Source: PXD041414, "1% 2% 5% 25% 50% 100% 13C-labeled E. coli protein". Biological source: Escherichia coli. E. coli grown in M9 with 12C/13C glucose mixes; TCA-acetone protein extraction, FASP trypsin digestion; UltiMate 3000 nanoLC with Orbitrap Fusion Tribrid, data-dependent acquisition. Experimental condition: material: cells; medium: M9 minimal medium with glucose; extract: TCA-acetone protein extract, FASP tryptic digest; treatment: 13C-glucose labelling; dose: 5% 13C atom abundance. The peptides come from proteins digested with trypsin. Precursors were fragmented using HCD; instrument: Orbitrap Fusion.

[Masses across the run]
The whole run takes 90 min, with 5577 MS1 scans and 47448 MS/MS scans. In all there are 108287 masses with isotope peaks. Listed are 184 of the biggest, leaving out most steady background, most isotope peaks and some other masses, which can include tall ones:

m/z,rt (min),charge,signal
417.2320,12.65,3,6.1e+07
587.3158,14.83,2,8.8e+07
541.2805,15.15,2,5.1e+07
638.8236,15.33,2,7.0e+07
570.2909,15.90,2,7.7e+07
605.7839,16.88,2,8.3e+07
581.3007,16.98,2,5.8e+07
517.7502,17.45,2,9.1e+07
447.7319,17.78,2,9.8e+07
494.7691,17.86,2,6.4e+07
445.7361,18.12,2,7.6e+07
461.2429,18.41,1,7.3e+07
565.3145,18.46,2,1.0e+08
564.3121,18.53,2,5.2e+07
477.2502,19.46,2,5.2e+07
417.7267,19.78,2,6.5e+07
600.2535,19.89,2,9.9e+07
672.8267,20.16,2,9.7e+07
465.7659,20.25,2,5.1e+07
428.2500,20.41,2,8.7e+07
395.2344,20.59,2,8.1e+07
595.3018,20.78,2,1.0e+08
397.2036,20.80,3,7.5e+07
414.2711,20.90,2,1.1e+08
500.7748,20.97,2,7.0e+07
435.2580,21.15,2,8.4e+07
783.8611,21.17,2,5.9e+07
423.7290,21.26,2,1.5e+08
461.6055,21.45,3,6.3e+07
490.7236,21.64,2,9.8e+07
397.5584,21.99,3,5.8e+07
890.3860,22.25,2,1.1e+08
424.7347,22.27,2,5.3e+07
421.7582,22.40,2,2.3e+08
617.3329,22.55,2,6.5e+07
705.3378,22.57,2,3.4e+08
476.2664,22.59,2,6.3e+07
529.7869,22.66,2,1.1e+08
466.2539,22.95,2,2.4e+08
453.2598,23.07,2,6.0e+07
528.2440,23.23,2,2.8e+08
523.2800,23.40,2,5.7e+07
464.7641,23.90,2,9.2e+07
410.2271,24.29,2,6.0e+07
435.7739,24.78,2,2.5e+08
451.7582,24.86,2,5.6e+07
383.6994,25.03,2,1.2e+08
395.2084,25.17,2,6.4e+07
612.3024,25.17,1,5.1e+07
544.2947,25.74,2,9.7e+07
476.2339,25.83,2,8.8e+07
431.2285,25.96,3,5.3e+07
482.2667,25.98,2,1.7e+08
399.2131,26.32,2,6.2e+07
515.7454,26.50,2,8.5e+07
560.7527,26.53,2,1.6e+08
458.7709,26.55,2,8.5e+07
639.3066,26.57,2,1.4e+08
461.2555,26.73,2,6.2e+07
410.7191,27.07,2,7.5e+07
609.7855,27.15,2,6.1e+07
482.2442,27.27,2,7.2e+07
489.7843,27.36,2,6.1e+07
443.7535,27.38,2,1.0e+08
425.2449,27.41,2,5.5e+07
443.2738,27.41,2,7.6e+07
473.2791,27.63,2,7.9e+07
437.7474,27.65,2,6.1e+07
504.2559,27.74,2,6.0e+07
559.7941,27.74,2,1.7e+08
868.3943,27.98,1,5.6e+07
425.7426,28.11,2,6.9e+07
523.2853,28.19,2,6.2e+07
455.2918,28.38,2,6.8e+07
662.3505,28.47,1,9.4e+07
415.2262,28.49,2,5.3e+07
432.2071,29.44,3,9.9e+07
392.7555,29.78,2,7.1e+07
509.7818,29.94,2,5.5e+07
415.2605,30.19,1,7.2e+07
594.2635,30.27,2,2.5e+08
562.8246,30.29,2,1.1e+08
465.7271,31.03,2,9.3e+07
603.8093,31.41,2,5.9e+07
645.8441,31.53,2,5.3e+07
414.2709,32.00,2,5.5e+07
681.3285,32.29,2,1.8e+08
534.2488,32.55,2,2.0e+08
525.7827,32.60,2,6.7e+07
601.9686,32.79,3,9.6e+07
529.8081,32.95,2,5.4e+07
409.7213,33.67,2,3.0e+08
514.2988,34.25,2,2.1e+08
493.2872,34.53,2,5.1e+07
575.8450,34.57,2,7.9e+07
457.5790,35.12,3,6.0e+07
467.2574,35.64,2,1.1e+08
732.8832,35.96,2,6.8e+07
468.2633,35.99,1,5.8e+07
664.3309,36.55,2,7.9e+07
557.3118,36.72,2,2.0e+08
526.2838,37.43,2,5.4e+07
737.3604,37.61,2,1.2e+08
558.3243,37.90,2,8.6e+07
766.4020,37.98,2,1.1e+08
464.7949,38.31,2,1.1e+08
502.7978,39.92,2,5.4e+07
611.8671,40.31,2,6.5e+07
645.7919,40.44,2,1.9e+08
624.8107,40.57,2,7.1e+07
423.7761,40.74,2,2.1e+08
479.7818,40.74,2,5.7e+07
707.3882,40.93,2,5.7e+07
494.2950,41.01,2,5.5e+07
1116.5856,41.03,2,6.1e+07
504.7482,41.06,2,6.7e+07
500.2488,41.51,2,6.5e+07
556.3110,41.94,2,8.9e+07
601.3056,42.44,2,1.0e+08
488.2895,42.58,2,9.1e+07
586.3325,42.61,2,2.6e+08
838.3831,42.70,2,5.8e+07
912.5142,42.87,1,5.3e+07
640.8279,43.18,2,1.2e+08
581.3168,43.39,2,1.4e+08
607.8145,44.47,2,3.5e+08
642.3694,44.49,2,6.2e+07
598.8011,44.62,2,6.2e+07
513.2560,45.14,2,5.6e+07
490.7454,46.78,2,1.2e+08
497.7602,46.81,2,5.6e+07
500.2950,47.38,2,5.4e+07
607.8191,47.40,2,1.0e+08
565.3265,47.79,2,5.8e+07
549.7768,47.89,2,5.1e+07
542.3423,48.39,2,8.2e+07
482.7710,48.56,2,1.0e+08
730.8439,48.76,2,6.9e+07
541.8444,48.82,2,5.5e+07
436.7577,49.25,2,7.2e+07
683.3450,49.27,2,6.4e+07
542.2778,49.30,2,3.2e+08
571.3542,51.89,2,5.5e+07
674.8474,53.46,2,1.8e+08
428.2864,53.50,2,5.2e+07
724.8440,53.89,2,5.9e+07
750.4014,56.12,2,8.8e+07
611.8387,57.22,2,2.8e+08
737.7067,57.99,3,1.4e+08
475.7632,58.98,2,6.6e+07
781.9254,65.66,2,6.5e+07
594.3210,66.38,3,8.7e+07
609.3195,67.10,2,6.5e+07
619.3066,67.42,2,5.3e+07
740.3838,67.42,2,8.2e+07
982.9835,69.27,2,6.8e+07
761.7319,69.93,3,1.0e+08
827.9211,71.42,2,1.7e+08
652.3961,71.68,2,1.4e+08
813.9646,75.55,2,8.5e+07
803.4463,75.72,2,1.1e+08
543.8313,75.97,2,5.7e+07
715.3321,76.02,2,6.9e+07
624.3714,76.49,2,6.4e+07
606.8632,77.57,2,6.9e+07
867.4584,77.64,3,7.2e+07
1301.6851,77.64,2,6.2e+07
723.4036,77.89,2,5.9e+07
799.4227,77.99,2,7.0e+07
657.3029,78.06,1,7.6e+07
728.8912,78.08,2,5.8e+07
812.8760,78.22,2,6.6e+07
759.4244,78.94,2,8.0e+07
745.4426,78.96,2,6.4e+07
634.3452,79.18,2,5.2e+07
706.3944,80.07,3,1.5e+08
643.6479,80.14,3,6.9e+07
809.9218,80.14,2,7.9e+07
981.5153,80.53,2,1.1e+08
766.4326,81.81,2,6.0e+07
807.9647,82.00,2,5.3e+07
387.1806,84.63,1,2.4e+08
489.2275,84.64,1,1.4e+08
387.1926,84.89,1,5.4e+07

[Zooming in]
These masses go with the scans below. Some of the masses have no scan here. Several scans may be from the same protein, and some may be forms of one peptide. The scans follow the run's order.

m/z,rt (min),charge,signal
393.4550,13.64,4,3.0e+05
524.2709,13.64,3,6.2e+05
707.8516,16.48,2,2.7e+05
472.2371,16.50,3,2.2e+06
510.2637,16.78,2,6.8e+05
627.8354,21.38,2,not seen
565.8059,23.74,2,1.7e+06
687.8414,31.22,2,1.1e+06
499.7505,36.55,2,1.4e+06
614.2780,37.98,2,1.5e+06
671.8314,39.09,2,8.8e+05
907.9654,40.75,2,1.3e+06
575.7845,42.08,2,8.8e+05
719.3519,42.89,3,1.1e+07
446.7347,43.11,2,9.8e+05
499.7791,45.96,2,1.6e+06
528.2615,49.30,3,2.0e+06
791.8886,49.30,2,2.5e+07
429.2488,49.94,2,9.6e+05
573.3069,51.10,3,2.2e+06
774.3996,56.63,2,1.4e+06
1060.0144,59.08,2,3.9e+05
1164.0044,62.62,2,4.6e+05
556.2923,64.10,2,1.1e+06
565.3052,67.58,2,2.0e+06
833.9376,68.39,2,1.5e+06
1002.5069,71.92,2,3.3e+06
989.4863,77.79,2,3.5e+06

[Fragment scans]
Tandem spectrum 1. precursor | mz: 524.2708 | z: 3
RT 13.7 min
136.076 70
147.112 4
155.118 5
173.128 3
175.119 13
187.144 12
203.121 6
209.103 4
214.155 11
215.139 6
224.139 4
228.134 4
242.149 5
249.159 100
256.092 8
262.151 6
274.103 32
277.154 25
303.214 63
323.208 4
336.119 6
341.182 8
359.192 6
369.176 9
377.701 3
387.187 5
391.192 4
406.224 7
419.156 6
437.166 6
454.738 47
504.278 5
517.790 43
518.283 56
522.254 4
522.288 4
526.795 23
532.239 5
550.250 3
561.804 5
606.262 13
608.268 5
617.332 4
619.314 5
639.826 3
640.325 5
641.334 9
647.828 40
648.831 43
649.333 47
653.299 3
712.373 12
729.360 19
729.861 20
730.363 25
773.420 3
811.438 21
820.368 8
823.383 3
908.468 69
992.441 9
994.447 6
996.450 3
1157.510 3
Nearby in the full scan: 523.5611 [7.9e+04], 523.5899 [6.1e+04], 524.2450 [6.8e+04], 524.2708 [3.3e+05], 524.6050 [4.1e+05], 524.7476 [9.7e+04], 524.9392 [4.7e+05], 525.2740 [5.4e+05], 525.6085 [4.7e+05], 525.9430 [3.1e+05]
Assigned peaks: Y immonium (136.08) | y1 (175.12) | internal TI-28 (187.14) | internal TI (215.14) | a2 (249.16) | internal GDT-18 (256.09) | internal GDT (274.10) | b2 (277.15) | y2 (303.21) | internal YGD (336.12) | y6^2+ (377.70) | internal GDTI (387.19) | internal YGDT (437.17) | y8^2+ (454.74) | a5 (522.25) | b5-18 (532.24) | b5 (550.25) | y10^2+ (561.80) | internal PGHQAD (606.26) | y5 (617.33) | y11^2+ (619.31) | y12^2+ (647.83) | y13^2+ (729.36) | y13^2+ isotope (729.86) | y13^2+ 2nd isotope (730.36) | y8 (908.47)
ID: IYGDTIPGHQADKR (0.99)
From: Succinate-semialdehyde dehydrogenase [NADP(+)] GabD (gabD, P25526)

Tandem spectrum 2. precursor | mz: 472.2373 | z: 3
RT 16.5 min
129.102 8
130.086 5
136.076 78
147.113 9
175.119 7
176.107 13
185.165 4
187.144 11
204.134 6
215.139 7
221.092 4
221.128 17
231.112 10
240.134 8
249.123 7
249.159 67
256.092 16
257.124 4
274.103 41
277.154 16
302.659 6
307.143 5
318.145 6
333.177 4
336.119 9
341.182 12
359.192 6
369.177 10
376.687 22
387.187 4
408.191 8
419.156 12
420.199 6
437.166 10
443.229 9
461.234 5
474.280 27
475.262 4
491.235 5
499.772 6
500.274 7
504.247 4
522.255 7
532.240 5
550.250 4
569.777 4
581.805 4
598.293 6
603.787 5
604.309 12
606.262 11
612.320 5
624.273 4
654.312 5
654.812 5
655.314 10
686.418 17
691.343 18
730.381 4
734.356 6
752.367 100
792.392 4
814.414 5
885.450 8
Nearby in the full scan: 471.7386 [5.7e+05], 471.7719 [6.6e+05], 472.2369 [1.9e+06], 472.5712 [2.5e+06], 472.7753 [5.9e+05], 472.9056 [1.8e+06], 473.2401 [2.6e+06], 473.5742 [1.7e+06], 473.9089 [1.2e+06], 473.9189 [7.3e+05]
Compared with scan 1, this peptide measures about 156.10 Da lighter. Recurring here: that scan's b2 and b5. Moved by the same mass, divided by the ion's charge: that scan's y2 to 147.11 (y1 here), y5 to 461.23 (y4 here), y8 to 752.37 (y7 here), y8^2+ to 376.69 (y7^2+ here), y12^2+ to 569.78 (y11^2+ here).
Assigned peaks: y1-18 (129.10) | y1-17 (130.09) | Y immonium (136.08) | y1 (147.11) | internal TI-28 (187.14) | internal TI (215.14) | internal YG (221.09) | a2 (249.16) | internal GDT-18 (256.09) | internal GDT (274.10) | b2 (277.15) | y3 (333.18) | internal YGD (336.12) | y7^2+ (376.69) | internal GDTI (387.19) | internal PGHQ (420.20) | internal YGDT (437.17) | y4-18 (443.23) | y4 (461.23) | internal PGHQA (491.24) | a5 (522.26) | b5-18 (532.24) | b5 (550.25) | y11^2+ (569.78) | y5 (598.29) | internal PGHQAD (606.26) | y6 (655.31) | y7-18 (734.36) | y7 (752.37)
ID: IYGDTIPGHQADK (0.99)
From: Succinate-semialdehyde dehydrogenase [NADP(+)] GabD (gabD, P25526)

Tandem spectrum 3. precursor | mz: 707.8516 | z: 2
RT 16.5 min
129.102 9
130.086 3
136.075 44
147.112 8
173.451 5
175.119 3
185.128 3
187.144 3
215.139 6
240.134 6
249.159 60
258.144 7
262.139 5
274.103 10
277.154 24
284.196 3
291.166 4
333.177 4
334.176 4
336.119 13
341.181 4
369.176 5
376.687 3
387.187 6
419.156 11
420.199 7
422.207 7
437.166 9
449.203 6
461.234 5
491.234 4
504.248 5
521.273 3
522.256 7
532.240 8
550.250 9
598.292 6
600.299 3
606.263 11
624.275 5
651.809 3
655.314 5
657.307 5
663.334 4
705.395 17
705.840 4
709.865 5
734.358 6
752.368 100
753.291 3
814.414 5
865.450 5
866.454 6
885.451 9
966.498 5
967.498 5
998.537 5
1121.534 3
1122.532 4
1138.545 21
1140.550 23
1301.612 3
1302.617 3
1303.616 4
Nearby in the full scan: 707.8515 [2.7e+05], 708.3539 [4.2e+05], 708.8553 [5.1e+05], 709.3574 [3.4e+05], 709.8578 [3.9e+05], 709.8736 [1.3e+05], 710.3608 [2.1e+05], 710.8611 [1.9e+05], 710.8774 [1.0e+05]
The same neutral mass as scan 2, in a different charge state and at about the same time. The peaks in common include scan 2's b5, y1, y3, y4, y5, y6, y7 and y7^2+.
Assigned peaks: y1-18 (129.10) | y1-17 (130.09) | Y immonium (136.08) | y1 (147.11) | internal TI-28 (187.14) | internal TI (215.14) | a2 (249.16) | y2 (262.14) | internal GDT (274.10) | b2 (277.15) | y3 (333.18) | b3 (334.18) | internal YGD (336.12) | y7^2+ (376.69) | internal GDTI (387.19) | internal PGHQ (420.20) | internal YGDT (437.17) | b4 (449.20) | y4 (461.23) | internal PGHQA (491.23) | a5 (522.26) | b5-18 (532.24) | b5 (550.25) | y5 (598.29) | internal PGHQAD (606.26) | y6 (655.31) | b6 (663.33) | y7-18 (734.36) | y7 (752.37) | y8 (865.45) | y9 (966.50) | y9 isotope (967.50) | y11 (1138.55) | y12 (1301.61) | y12 isotope (1302.62) | y12 2nd isotope (1303.62)
ID: IYGDTIPGHQADK (0.99)
From: Succinate-semialdehyde dehydrogenase [NADP(+)] GabD (gabD, P25526)

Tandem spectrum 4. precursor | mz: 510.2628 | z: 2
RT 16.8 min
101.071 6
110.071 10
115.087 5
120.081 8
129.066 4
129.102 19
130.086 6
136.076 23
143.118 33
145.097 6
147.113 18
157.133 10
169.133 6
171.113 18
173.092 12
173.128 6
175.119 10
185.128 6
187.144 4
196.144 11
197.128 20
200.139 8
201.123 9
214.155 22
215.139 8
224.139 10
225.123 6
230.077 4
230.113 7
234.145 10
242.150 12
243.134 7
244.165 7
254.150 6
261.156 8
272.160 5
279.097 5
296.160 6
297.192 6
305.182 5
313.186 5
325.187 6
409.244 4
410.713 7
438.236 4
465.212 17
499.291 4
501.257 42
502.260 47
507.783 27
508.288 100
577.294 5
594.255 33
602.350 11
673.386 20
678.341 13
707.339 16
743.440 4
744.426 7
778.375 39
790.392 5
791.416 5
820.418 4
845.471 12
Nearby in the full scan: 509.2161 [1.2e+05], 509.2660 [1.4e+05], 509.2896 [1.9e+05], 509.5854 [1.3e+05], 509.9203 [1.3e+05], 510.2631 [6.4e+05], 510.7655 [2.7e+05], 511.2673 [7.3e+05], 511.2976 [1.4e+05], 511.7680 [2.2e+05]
Assigned peaks: a1 (101.07) | y1-18 (129.10) | y1-17 (130.09) | y1 (147.11) | a2 (214.16) | b2-18 (224.14) | b2-17 (225.12) | y2 (234.15) | b2 (242.15) | b3-17 (296.16) | y3 (305.18) | b3 (313.19) | b4-17 (409.24) | y4 (465.21) | precursor-18^2+ (501.26) | y5 (594.26) | y6 (707.34) | y7 (778.38)
ID: QLALEC(+57.02)ASK (0.99)
From: Anaerobic ribonucleoside-triphosphate reductase (nrdD, P28903)

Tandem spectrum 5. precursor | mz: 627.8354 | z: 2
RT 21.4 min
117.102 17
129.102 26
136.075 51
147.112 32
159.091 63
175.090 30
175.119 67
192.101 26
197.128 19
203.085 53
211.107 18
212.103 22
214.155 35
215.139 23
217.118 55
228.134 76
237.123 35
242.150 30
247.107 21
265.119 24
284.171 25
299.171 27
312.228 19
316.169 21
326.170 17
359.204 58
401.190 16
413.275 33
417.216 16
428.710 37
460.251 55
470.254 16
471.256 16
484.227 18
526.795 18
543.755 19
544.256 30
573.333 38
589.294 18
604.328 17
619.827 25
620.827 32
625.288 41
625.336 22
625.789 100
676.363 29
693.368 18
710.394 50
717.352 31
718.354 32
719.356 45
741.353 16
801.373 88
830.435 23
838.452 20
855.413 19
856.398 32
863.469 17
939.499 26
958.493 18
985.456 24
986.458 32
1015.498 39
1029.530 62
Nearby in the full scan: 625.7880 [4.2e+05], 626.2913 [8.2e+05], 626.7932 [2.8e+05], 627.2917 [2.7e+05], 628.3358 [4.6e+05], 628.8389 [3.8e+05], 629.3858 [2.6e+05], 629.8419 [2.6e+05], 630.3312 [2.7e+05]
Assigned peaks: a2 (175.09) | y1 (175.12) | b2 (203.09) | b3 (316.17) | y3 (359.20) | b4 (417.22) | y4 (460.25) | y8^2+ (470.25) | y9^2+ (526.80) | y5 (573.33) | y6-17 (693.37) | y6 (710.39) | y7 (838.45) | y8 (939.50)
ID: MALTQHLTPSR (0.99)
From: Cysteine desulfuration protein SufE (sufE, Q7ADI5)

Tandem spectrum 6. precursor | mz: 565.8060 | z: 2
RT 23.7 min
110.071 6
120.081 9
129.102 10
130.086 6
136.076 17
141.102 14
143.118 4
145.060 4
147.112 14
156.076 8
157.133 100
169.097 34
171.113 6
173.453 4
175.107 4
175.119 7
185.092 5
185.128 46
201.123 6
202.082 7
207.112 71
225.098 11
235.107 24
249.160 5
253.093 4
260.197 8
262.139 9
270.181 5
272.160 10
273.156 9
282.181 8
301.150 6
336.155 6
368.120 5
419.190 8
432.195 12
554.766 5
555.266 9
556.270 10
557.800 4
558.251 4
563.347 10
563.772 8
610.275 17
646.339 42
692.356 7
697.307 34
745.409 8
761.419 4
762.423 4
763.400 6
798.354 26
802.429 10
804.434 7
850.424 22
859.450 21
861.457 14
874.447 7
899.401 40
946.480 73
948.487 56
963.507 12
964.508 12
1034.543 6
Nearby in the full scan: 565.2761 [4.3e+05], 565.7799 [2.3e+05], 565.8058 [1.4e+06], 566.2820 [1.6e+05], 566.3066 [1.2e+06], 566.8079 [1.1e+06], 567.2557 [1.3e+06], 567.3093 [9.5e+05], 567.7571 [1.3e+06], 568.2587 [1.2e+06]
Assigned peaks: y1-18 (129.10) | y1-17 (130.09) | y1 (147.11) | a2 (157.13) | b2 (185.13) | internal SGG (202.08) | y2 (260.20) | b3 (272.16) | internal SGGV (301.15) | y6 (646.34) | y7 (745.41) | y8 (802.43) | y9 (859.45) | y10 (946.48)
ID: ALSGGVGAEELK (0.99)
From: Dye-decolorizing peroxidase YfeX (yfeX, Q8XBI9)

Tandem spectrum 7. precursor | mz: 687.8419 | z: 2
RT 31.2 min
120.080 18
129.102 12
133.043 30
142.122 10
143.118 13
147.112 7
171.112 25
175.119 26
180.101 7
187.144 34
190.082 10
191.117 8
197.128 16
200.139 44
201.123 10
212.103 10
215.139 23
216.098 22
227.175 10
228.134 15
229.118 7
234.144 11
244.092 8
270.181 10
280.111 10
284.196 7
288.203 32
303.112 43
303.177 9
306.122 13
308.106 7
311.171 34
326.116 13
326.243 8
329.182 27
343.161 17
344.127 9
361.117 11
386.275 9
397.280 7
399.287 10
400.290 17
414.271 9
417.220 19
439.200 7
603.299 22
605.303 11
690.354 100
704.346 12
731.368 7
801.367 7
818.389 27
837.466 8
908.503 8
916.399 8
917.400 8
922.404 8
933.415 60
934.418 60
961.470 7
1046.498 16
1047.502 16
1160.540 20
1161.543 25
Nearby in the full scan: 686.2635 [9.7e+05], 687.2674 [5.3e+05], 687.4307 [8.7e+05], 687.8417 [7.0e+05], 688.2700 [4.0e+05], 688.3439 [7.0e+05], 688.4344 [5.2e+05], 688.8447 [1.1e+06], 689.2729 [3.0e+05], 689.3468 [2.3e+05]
Assigned peaks: y1 (175.12) | a2 (187.14) | b2-18 (197.13) | b2 (215.14) | y2 (303.18) | b3-18 (311.17) | b3 (329.18) | internal NID (343.16) | y3 (417.22) | y4 (603.30) | y5 (704.35) | y6-17 (801.37) | y6 (818.39) | y7 (933.42) | y7 isotope (934.42) | y8 (1046.50) | y8 isotope (1047.50) | y9 (1160.54) | y9 isotope (1161.54)
ID: LTNIDNTWNQR (0.99)
From: Uncharacterized protein YgiM (ygiM, P0ADU0)

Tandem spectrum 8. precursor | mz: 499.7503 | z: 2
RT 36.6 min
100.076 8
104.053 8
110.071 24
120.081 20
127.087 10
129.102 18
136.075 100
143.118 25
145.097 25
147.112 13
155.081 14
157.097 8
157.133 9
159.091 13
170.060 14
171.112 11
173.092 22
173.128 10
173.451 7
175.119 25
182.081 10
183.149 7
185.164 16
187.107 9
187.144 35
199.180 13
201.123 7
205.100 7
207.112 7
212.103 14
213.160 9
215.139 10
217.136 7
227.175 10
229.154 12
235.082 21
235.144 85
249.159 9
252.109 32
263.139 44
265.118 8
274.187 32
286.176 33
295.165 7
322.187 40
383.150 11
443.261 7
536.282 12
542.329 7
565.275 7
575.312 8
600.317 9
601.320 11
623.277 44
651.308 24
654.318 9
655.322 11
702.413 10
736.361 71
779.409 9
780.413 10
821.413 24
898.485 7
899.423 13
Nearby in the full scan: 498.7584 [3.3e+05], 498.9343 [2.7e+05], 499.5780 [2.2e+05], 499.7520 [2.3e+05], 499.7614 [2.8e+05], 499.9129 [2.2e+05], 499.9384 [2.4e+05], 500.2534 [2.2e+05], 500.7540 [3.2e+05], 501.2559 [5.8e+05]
Assigned peaks: F immonium (120.08) | Y immonium (136.08) | y1 (175.12) | a2 (235.14) | b2 (263.14) | y2 (322.19) | y5 (623.28) | y6 (736.36) | y7 (899.42)
ID: VYLGEDFR (0.99)
From: Lipopolysaccharide export system ATP-binding protein LptB (lptB, P0A9V3)

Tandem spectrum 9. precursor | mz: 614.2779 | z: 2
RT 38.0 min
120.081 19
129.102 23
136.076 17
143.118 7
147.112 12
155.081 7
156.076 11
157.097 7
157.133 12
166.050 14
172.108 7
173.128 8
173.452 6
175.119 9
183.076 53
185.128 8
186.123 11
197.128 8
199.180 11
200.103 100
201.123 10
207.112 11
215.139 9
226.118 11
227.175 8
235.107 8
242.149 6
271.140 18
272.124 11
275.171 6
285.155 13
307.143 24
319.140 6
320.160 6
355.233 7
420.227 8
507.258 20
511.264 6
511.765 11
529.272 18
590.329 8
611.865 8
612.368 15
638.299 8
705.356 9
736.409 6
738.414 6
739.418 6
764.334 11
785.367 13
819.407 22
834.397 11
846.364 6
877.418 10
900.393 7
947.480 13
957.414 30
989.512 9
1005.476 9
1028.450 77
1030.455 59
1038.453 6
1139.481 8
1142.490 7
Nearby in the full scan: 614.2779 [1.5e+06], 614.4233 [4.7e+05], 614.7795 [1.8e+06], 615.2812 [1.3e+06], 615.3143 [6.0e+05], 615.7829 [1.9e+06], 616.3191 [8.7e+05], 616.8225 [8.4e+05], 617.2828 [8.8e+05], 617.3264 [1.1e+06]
Assigned peaks: F immonium (120.08) | y1-18 (129.10) | y1 (147.11) | a2 (172.11) | internal SL-28 (173.13) | b2-17 (183.08) | b2 (200.10) | internal SL (201.12) | b3 (271.14) | y2 (307.14) | y3 (420.23) | y4 (507.26) | y5 (638.30) | y6 (785.37) | y7 (900.39) | y8 (957.41) | y9 (1028.45) | y10-17 (1139.48)
ID: AQAGDFMSLC(+57.02)K (0.99)
From: Uroporphyrinogen decarboxylase (hemE, Q8X6X5)

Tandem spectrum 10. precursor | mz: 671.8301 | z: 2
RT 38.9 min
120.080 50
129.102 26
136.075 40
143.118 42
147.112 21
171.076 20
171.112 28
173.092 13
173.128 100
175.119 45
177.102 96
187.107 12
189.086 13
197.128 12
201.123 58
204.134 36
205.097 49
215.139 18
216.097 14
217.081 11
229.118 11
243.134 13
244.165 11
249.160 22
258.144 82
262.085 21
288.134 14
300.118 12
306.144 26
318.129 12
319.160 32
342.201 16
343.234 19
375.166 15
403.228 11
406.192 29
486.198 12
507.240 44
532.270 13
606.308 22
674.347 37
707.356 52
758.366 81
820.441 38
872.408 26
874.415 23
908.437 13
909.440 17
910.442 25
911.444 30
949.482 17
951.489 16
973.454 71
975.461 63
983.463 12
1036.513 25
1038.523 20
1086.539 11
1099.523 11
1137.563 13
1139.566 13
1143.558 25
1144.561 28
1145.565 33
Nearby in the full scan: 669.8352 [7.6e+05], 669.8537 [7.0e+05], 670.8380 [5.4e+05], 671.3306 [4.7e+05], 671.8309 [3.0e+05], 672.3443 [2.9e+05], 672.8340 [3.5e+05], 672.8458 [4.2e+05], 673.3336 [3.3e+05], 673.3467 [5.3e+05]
Assigned peaks: -
ID: not identified

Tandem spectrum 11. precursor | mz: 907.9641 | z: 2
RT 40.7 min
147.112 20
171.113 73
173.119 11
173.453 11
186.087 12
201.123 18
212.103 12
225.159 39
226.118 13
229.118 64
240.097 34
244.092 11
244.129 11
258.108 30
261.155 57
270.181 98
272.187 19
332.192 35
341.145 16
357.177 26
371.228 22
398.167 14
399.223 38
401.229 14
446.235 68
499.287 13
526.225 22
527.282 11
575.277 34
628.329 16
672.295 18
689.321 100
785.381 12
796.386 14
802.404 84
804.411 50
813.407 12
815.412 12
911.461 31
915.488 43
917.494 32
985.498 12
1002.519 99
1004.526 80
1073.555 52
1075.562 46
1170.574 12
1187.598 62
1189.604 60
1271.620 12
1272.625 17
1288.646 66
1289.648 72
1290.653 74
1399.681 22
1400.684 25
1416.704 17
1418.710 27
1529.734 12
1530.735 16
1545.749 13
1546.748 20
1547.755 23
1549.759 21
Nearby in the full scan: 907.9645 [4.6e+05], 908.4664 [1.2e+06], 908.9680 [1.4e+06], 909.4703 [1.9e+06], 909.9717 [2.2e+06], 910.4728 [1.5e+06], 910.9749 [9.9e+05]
Assigned peaks: y1 (147.11) | b2 (171.11) | internal NA (186.09) | internal SL (201.12) | internal VE (229.12) | internal EQ-18 (240.10) | internal NE (244.09) | y2-17 (244.13) | internal EQ (258.11) | y2 (261.16) | b3 (270.18) | y3 (332.19) | internal VEQ (357.18) | a4 (371.23) | b4 (399.22) | y4 (446.24) | a5 (499.29) | b5 (527.28) | y5 (575.28) | b6 (628.33) | y6-17 (672.30) | y6 (689.32) | y7-17 (785.38) | b8-17 (796.39) | y7 (802.40) | b8 (813.41) | y8 (915.49) | y9-17 (985.50) | y9 (1002.52) | y10 (1073.56) | y11-17 (1170.57) | y11 (1187.60) | y12-17 (1271.62) | y12-17 isotope (1272.63) | y12 (1288.65) | y12 isotope (1289.65) | y12 2nd isotope (1290.65) | y13-17 (1399.68) | y13-17 isotope (1400.68) | y13 (1416.70) | y14 (1545.75) | y14 isotope (1546.75) | y14 2nd isotope (1547.76)
ID: GLVEQTNASLLNENANK (0.99)
From: Anaerobic ribonucleoside-triphosphate reductase (nrdD, P28903)

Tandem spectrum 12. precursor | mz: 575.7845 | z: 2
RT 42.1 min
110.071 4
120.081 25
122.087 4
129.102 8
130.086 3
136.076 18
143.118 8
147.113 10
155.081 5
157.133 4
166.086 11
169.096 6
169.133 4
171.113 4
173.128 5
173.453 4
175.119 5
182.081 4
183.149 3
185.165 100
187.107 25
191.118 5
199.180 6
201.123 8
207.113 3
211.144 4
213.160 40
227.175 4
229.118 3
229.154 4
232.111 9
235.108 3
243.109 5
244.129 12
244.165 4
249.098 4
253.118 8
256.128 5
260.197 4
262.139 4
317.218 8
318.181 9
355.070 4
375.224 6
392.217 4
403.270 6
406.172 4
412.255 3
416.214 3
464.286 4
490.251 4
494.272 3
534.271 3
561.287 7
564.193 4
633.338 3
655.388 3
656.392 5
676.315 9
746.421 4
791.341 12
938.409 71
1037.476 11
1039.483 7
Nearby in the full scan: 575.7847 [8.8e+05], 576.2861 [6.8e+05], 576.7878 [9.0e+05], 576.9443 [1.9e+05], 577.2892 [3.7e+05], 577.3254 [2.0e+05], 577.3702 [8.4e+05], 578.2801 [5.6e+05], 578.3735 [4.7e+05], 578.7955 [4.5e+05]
Assigned peaks: F immonium (120.08) | y1-18 (129.10) | y1-17 (130.09) | y1 (147.11) | a2 (185.17) | internal DL-28 (201.12) | b2 (213.16) | internal DL (229.12) | y2-18 (244.13) | y2 (262.14) | y3 (375.22) | y4 (490.25) | y5 (561.29) | y6 (676.32) | y7 (791.34) | y8 (938.41) | y9 (1037.48)
ID: IVFDDADLDK (0.99)
From: Succinate-semialdehyde dehydrogenase [NADP(+)] GabD (gabD, P25526)

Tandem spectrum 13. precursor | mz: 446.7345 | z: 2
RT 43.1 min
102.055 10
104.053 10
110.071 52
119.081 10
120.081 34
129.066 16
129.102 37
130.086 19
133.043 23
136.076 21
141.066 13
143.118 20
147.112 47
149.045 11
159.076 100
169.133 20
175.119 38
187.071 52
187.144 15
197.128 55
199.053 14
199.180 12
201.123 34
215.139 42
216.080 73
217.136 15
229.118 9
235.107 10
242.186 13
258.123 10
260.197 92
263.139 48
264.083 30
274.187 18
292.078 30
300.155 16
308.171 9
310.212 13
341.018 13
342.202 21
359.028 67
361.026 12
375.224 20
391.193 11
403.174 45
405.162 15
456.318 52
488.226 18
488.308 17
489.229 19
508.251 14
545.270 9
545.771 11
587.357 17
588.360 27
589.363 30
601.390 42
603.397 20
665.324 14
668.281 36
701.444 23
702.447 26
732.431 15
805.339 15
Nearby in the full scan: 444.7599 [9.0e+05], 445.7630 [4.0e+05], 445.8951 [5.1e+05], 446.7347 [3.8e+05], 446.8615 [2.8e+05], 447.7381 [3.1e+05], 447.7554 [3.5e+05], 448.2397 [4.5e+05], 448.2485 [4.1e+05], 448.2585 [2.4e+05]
Assigned peaks: M immonium (104.05) | y1-18 (129.10) | y1-17 (130.09) | a1 (133.04) | y1 (147.11) | y2-18 (242.19) | y2 (260.20) | a2 (264.08) | b2 (292.08) | internal LID (342.20) | y3 (375.22) | b3 (405.16) | y4 (488.31) | y5 (601.39) | y6 (732.43)
ID: C(+57.02)MLIDLK (0.99)
From: Anaerobic ribonucleoside-triphosphate reductase (nrdD, P28903)

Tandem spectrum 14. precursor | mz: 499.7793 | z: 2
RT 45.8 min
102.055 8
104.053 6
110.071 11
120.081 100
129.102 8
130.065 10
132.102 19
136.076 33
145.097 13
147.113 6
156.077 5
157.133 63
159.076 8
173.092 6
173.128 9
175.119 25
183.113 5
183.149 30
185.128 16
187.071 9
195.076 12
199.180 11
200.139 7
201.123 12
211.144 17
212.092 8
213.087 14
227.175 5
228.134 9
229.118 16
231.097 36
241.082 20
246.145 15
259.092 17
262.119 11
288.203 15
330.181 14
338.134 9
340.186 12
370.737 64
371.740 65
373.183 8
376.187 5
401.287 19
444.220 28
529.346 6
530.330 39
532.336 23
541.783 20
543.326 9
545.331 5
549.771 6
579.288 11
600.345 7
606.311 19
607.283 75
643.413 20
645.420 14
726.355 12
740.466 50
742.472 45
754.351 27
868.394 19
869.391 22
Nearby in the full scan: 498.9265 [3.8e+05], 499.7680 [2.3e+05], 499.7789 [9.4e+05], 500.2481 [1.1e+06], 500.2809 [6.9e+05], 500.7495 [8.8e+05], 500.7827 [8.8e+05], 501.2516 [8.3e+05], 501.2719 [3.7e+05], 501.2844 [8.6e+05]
Assigned peaks: a1 (102.06) | y1 (175.12) | a2 (231.10) | b2-18 (241.08) | b2 (259.09) | y2 (288.20) | b3-18 (338.13) | internal EPL (340.19) | y6^2+ (370.74) | y3 (401.29) | y4 (530.33) | y5 (643.41) | y6 (740.47)
ID: EEPLEILR (0.99)
From: Glutamate--cysteine ligase (gshA, Q8X900)

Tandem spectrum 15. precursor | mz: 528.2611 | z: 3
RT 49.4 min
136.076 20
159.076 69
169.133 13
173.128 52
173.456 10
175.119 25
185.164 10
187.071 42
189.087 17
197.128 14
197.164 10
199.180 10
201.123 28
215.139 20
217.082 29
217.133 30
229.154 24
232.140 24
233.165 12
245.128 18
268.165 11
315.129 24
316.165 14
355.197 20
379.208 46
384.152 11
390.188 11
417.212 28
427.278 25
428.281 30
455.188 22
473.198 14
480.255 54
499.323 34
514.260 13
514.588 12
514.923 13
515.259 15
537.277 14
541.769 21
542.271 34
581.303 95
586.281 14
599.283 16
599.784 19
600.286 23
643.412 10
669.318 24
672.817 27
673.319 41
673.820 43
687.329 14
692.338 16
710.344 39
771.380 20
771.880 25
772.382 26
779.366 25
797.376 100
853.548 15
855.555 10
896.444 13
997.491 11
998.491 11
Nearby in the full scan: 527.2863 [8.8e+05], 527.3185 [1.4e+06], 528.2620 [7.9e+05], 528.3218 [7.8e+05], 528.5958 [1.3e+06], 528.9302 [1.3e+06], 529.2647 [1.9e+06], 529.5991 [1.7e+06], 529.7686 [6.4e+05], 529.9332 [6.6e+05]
Assigned peaks: a2 (159.08) | internal TV-28 (173.13) | y1 (175.12) | b2 (187.07) | internal SE-28 (189.09) | internal LT-18 (197.13) | internal TV (201.12) | internal LT (215.14) | internal SE (217.08) | y2 (232.14) | b3 (315.13) | y3 (379.21) | b4-18 (384.15) | y7-18^2+ (390.19) | b5-18 (455.19) | b5 (473.20) | y4 (480.26) | y5 (581.30) | b6 (586.28) | b7-18 (669.32) | b7 (687.33) | y6-18 (692.34) | y6 (710.34) | y7-18 (779.37) | y7 (797.38) | y8 (896.44) | y9 (997.49) | y9 isotope (998.49)
ID: DAQSALTVSETTFGR (0.99)
From: Large ribosomal subunit protein uL4 (rplD, P60725)

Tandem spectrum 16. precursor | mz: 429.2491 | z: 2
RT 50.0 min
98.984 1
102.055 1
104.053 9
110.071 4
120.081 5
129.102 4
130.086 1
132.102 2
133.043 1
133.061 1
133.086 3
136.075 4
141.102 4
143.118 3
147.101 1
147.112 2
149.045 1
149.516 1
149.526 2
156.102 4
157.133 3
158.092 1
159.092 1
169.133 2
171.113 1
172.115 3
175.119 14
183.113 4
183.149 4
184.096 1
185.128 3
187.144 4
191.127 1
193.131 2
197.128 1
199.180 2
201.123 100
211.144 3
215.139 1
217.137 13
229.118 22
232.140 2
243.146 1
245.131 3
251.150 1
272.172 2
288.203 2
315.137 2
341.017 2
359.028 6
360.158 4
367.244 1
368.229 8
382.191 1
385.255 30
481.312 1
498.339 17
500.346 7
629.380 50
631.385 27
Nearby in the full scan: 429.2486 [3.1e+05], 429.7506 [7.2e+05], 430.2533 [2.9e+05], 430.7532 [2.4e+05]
Assigned peaks: M immonium (104.05) | y1-17 (158.09) | y1 (175.12) | internal LP-28 (183.15) | a2 (201.12) | internal LP (211.14) | internal IM-28 (217.14) | b2 (229.12) | internal IM (245.13) | y2 (288.20) | b3 (360.16) | y3-18 (367.24) | y3-17 (368.23) | y3 (385.26) | y4-17 (481.31) | y4 (498.34) | y5 (629.38)
ID: DIMLPLR (0.98)
From: Protein translocase subunit SecE (secE, P0AG98)

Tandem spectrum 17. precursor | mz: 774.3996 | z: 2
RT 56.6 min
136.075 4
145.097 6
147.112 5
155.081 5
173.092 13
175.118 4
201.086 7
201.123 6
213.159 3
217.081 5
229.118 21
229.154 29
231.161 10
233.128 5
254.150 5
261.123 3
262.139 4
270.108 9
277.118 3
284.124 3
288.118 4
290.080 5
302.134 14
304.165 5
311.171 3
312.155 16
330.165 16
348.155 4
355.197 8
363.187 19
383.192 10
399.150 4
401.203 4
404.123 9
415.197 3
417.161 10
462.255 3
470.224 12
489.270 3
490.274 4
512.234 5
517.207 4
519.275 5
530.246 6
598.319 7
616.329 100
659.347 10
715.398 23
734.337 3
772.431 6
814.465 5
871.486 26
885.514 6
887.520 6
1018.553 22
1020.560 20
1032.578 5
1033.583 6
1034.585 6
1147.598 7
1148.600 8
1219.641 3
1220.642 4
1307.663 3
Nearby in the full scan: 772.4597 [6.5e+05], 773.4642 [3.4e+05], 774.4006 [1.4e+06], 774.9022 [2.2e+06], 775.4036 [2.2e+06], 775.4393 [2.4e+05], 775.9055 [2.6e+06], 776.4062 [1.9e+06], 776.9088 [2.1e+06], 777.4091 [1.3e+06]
Assigned peaks: internal TA-28 (145.10) | y1 (147.11) | internal PG (155.08) | internal TA (173.09) | internal AE (201.09) | a2 (201.12) | internal DT (217.08) | b2 (229.12) | internal VPG (254.15) | y2 (262.14) | internal DTA-18 (270.11) | internal EF (277.12) | internal TAE-18 (284.12) | internal DTA (288.12) | internal TAE (302.13) | internal FGV (304.17) | b3-18 (312.16) | b3 (330.17) | internal AEF (348.16) | internal PGVT (355.20) | y3 (363.19) | b4-18 (383.19) | b4 (401.20) | internal DTAE (417.16) | y4 (462.26) | internal PGVTD (470.22) | b5-18 (512.23) | y5 (519.28) | b5 (530.25) | y6-18 (598.32) | y6 (616.33) | y7 (715.40) | b7 (734.34) | y8 (814.47) | y9 (871.49) | y10 (1018.55) | y11 (1147.60) | y11 isotope (1148.60)
ID: LDTAEFGVVPGVTDK (0.99)
From: Anaerobic ribonucleoside-triphosphate reductase (nrdD, P28903)
Probably co-isolated: C(+57.02)ENLFILPASQTR/2 at m/z 774.90, with y1 (175.12) | b2 (290.08) | b3 (404.12) | b4 (517.21) | y6 (659.35) | y7 (772.43) | y8 (885.51) | y9 (1032.58)

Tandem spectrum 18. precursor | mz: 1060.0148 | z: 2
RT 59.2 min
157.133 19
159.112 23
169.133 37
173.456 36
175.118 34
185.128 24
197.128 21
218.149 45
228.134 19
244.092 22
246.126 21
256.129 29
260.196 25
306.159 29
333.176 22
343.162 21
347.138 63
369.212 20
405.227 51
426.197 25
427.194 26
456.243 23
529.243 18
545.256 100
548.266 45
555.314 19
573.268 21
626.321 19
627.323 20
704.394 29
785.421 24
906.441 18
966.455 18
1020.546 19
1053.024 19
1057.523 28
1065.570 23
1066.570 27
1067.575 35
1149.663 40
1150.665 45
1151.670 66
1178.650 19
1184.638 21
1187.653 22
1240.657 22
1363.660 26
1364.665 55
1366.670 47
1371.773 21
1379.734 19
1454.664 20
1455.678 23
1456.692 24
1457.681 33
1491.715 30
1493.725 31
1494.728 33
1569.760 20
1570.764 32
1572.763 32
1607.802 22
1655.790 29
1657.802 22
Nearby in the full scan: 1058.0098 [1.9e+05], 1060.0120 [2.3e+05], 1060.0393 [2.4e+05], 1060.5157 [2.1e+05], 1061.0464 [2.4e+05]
Assigned peaks: y1 (175.12) | y2 (306.16) | y3 (405.23) | b4 (427.19) | y5 (704.39) | y11 (1363.66) | y11 isotope (1364.67) | y12 (1491.72)
ID: SPQNSIQGC(+57.02)QSQVWIVMR picked at isotope +1 (0.75); alternatively other (0.25)
From: Cysteine desulfuration protein SufE (sufE, Q7ADI5), if the peptide is right

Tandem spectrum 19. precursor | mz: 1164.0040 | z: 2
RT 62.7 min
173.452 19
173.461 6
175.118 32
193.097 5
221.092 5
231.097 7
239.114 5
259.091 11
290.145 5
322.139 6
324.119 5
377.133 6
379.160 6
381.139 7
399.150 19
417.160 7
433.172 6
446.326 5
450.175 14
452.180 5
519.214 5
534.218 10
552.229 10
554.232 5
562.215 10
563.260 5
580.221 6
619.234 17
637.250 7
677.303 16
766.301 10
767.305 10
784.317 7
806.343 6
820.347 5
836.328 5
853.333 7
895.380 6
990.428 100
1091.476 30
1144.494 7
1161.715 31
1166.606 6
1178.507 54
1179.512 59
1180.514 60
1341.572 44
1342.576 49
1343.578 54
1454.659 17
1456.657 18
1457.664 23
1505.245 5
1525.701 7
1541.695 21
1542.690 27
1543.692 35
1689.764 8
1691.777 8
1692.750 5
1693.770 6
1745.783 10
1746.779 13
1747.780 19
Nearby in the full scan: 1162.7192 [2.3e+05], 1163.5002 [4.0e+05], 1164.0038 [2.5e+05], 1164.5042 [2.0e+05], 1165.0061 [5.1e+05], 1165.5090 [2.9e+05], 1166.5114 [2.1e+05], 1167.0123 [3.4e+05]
Assigned peaks: y1 (175.12) | internal GY-28 (193.10) | internal GY (221.09) | a2 (231.10) | b2 (259.09) | y2 (290.15) | internal TGY (322.14) | internal TGYG (379.16) | b4-18 (399.15) | b4 (417.16) | y3 (450.18) | a5 (552.23) | b5-18 (562.22) | y4 (563.26) | b5 (580.22) | b6-18 (619.23) | b6 (637.25) | y5 (677.30) | b7-18 (766.30) | b7-18 isotope (767.31) | b7 (784.32) | y6 (806.34) | b8-18 (853.33) | y8 (990.43) | y9 (1091.48) | y10 (1178.51) | y10 isotope (1179.51) | y10 2nd isotope (1180.51) | y11 (1341.57) | y11 isotope (1342.58) | y11 2nd isotope (1343.58) | y12 (1454.66) | y13 (1541.70) | y13 isotope (1542.69) | y13 2nd isotope (1543.69) | y15 (1745.78) | y15 isotope (1746.78) | y15 2nd isotope (1747.78)
ID: EETGYGFSLYSTPSENLC(+57.02)DR picked at isotope +2 (0.99)
From: Anaerobic ribonucleoside-triphosphate reductase (nrdD, P28903)

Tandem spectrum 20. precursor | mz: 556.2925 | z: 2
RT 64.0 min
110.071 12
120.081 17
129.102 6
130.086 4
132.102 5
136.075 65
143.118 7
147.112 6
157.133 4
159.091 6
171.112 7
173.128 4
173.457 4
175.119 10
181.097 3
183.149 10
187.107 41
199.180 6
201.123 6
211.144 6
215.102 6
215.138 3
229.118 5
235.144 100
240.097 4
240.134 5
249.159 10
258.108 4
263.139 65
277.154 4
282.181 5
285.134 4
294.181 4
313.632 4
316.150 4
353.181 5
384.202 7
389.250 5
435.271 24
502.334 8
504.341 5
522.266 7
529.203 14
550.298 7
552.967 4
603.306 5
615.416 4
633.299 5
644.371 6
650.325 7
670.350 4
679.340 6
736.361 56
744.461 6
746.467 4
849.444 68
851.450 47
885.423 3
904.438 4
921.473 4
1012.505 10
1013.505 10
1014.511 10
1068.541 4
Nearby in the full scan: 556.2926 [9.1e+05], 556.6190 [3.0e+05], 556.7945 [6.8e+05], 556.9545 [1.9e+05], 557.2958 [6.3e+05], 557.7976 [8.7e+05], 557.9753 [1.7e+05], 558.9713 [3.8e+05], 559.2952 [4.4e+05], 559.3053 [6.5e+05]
Relative to scan 8, this peptide measures about 113.08 Da heavier. The peaks in common include that scan's b2. Moved by the same mass: scan 8's y2 to 435.27 (y3 here), y5 to 736.36 (y6 here), y6 to 849.44 (y7 here), y7 to 1012.51 (y8 here).
Assigned peaks: F immonium (120.08) | y1 (132.10) | Y immonium (136.08) | internal LG-28 (143.12) | internal LG (171.11) | a2 (235.14) | internal YL-28 (249.16) | b2 (263.14) | internal YL (277.15) | y3 (435.27) | y4 (550.30) | y5 (679.34) | y6 (736.36) | y7 (849.44) | y8 (1012.51) | y8 isotope (1013.51) | y8 2nd isotope (1014.51)
ID: VYLGEDFRL (0.99)
From: Lipopolysaccharide export system ATP-binding protein LptB (lptB, P0A9V3)

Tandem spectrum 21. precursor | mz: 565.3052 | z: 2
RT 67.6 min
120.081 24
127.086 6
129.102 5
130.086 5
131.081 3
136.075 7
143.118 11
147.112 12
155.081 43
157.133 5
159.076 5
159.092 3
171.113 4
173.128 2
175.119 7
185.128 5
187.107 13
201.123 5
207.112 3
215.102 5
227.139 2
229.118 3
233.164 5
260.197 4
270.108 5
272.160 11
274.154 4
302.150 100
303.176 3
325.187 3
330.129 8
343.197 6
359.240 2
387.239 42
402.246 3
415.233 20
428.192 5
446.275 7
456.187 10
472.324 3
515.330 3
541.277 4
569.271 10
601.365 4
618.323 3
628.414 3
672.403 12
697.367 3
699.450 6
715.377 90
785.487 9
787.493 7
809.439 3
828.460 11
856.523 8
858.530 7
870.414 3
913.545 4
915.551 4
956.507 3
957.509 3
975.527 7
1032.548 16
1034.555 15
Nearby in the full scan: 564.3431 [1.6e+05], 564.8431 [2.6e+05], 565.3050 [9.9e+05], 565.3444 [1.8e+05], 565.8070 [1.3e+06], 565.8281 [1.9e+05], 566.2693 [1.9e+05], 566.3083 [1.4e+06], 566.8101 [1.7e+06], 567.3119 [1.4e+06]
Assigned peaks: F immonium (120.08) | a2 (127.09) | y1-18 (129.10) | y1-17 (130.09) | y1 (147.11) | b2 (155.08) | W immonium (159.09) | y2 (260.20) | internal PGD (270.11) | a3 (274.15) | b3 (302.15) | a4 (387.24) | b4 (415.23) | y3 (446.28) | internal PGDW (456.19) | internal PGDWI (569.27) | y5 (618.32) | y6-18 (697.37) | y6 (715.38) | y7 (828.46) | b8 (870.41) | y8-18 (957.51) | y8 (975.53) | y9 (1032.55)
ID: PGFIPGDWIK (0.99)
From: Bifunctional protein FolD (folD, Q8XCT6)

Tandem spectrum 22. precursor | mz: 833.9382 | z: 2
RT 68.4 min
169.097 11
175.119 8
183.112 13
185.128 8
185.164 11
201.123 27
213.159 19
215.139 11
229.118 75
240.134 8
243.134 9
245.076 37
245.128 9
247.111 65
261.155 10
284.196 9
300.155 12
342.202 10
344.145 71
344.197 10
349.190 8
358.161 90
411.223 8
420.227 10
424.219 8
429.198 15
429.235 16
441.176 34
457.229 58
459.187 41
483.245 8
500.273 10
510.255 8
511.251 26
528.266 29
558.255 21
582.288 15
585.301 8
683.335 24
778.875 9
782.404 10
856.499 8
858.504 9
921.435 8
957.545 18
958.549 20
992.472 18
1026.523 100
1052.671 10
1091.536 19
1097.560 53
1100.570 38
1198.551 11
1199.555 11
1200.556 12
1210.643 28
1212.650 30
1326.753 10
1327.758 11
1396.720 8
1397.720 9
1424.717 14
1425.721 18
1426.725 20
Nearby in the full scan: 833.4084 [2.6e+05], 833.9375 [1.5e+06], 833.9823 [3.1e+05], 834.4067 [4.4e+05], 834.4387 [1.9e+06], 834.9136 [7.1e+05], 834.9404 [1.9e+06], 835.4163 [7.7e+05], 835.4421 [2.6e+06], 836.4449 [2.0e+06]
Assigned peaks: a2 (201.12) | b2 (229.12) | y2 (261.16) | internal VLA (284.20) | internal EVL (342.20) | internal DEV (344.15) | internal PFV (344.20) | b3 (358.16) | y3 (424.22) | a4 (429.24) | b4 (457.23) | y4 (511.25) | y5 (582.29) | y6 (683.34) | y7 (782.40) | y9 (1026.52) | y10 (1097.56) | y11 (1210.64)
ID: IDEVLAPFVTASYNK (0.99)
From: Anaerobic ribonucleoside-triphosphate reductase (nrdD, P28903)

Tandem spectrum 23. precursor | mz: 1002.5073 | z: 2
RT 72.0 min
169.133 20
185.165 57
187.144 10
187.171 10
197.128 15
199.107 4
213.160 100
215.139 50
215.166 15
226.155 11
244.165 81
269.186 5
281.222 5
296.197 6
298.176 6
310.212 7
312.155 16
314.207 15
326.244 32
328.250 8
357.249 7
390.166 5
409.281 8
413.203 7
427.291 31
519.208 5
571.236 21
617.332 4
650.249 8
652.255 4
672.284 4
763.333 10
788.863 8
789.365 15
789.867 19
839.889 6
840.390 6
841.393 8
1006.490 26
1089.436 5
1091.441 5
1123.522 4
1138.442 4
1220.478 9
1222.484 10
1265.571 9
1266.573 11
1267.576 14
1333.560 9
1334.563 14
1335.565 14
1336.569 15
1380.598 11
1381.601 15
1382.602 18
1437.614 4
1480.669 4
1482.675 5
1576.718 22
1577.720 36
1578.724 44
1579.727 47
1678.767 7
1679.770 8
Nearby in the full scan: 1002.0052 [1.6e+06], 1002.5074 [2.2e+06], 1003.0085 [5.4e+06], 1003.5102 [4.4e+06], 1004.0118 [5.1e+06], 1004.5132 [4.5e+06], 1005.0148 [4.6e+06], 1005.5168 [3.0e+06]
Assigned peaks: -
ID: unidentified

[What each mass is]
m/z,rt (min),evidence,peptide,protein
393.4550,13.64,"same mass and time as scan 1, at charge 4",IYGDTIPGHQADKR,gabD
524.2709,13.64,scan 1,IYGDTIPGHQADKR,gabD
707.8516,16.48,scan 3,IYGDTIPGHQADK,gabD
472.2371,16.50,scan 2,IYGDTIPGHQADK,gabD
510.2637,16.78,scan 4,QLALEC(+57.02)ASK,nrdD
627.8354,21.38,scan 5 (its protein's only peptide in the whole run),MALTQHLTPSR,sufE (rests on one peptide)
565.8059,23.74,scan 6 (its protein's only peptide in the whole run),ALSGGVGAEELK,yfeX (rests on one peptide)
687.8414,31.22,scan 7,LTNIDNTWNQR,ygiM
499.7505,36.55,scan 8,VYLGEDFR,lptB
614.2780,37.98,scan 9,AQAGDFMSLC(+57.02)K,hemE
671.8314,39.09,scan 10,not assigned,-
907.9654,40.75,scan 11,GLVEQTNASLLNENANK,nrdD
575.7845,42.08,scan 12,IVFDDADLDK,gabD
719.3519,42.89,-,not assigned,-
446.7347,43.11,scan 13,C(+57.02)MLIDLK,nrdD
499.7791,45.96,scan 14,EEPLEILR,gshA
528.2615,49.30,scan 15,DAQSALTVSETTFGR,rplD
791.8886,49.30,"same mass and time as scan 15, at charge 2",DAQSALTVSETTFGR,rplD
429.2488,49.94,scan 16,DIMLPLR,secE
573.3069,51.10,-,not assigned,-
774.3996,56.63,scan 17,LDTAEFGVVPGVTDK,nrdD
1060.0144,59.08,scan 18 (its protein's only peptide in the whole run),SPQNSIQGC(+57.02)QSQVWIVMR picked at isotope +1 (uncertain),"sufE, if the peptide is right (rests on one peptide)"
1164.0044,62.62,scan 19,EETGYGFSLYSTPSENLC(+57.02)DR picked at isotope +2,nrdD
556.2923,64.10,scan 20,VYLGEDFRL,lptB
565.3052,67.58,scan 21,PGFIPGDWIK,folD
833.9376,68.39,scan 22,IDEVLAPFVTASYNK,nrdD
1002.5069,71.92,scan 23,not assigned,-
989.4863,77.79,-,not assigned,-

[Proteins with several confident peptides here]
- Scans 1, 2, 3 and 12: 3 peptides of Succinate-semialdehyde dehydrogenase [NADP(+)] GabD (gabD, P25526). These scans cover residues 126-139 and 263-272 of its 482 residues.
- Scans 4, 11, 13, 17, 19 and 22: 6 peptides of Anaerobic ribonucleoside-triphosphate reductase (nrdD, P28903). These scans cover residues 104-120, 175-181, 228-242, 351-359, 533-552 and 556-570 of its 712 residues.
- Scans 8 and 20: 2 peptides of Lipopolysaccharide export system ATP-binding protein LptB (lptB, P0A9V3). These scans cover residues 233-241 of its 241 residues.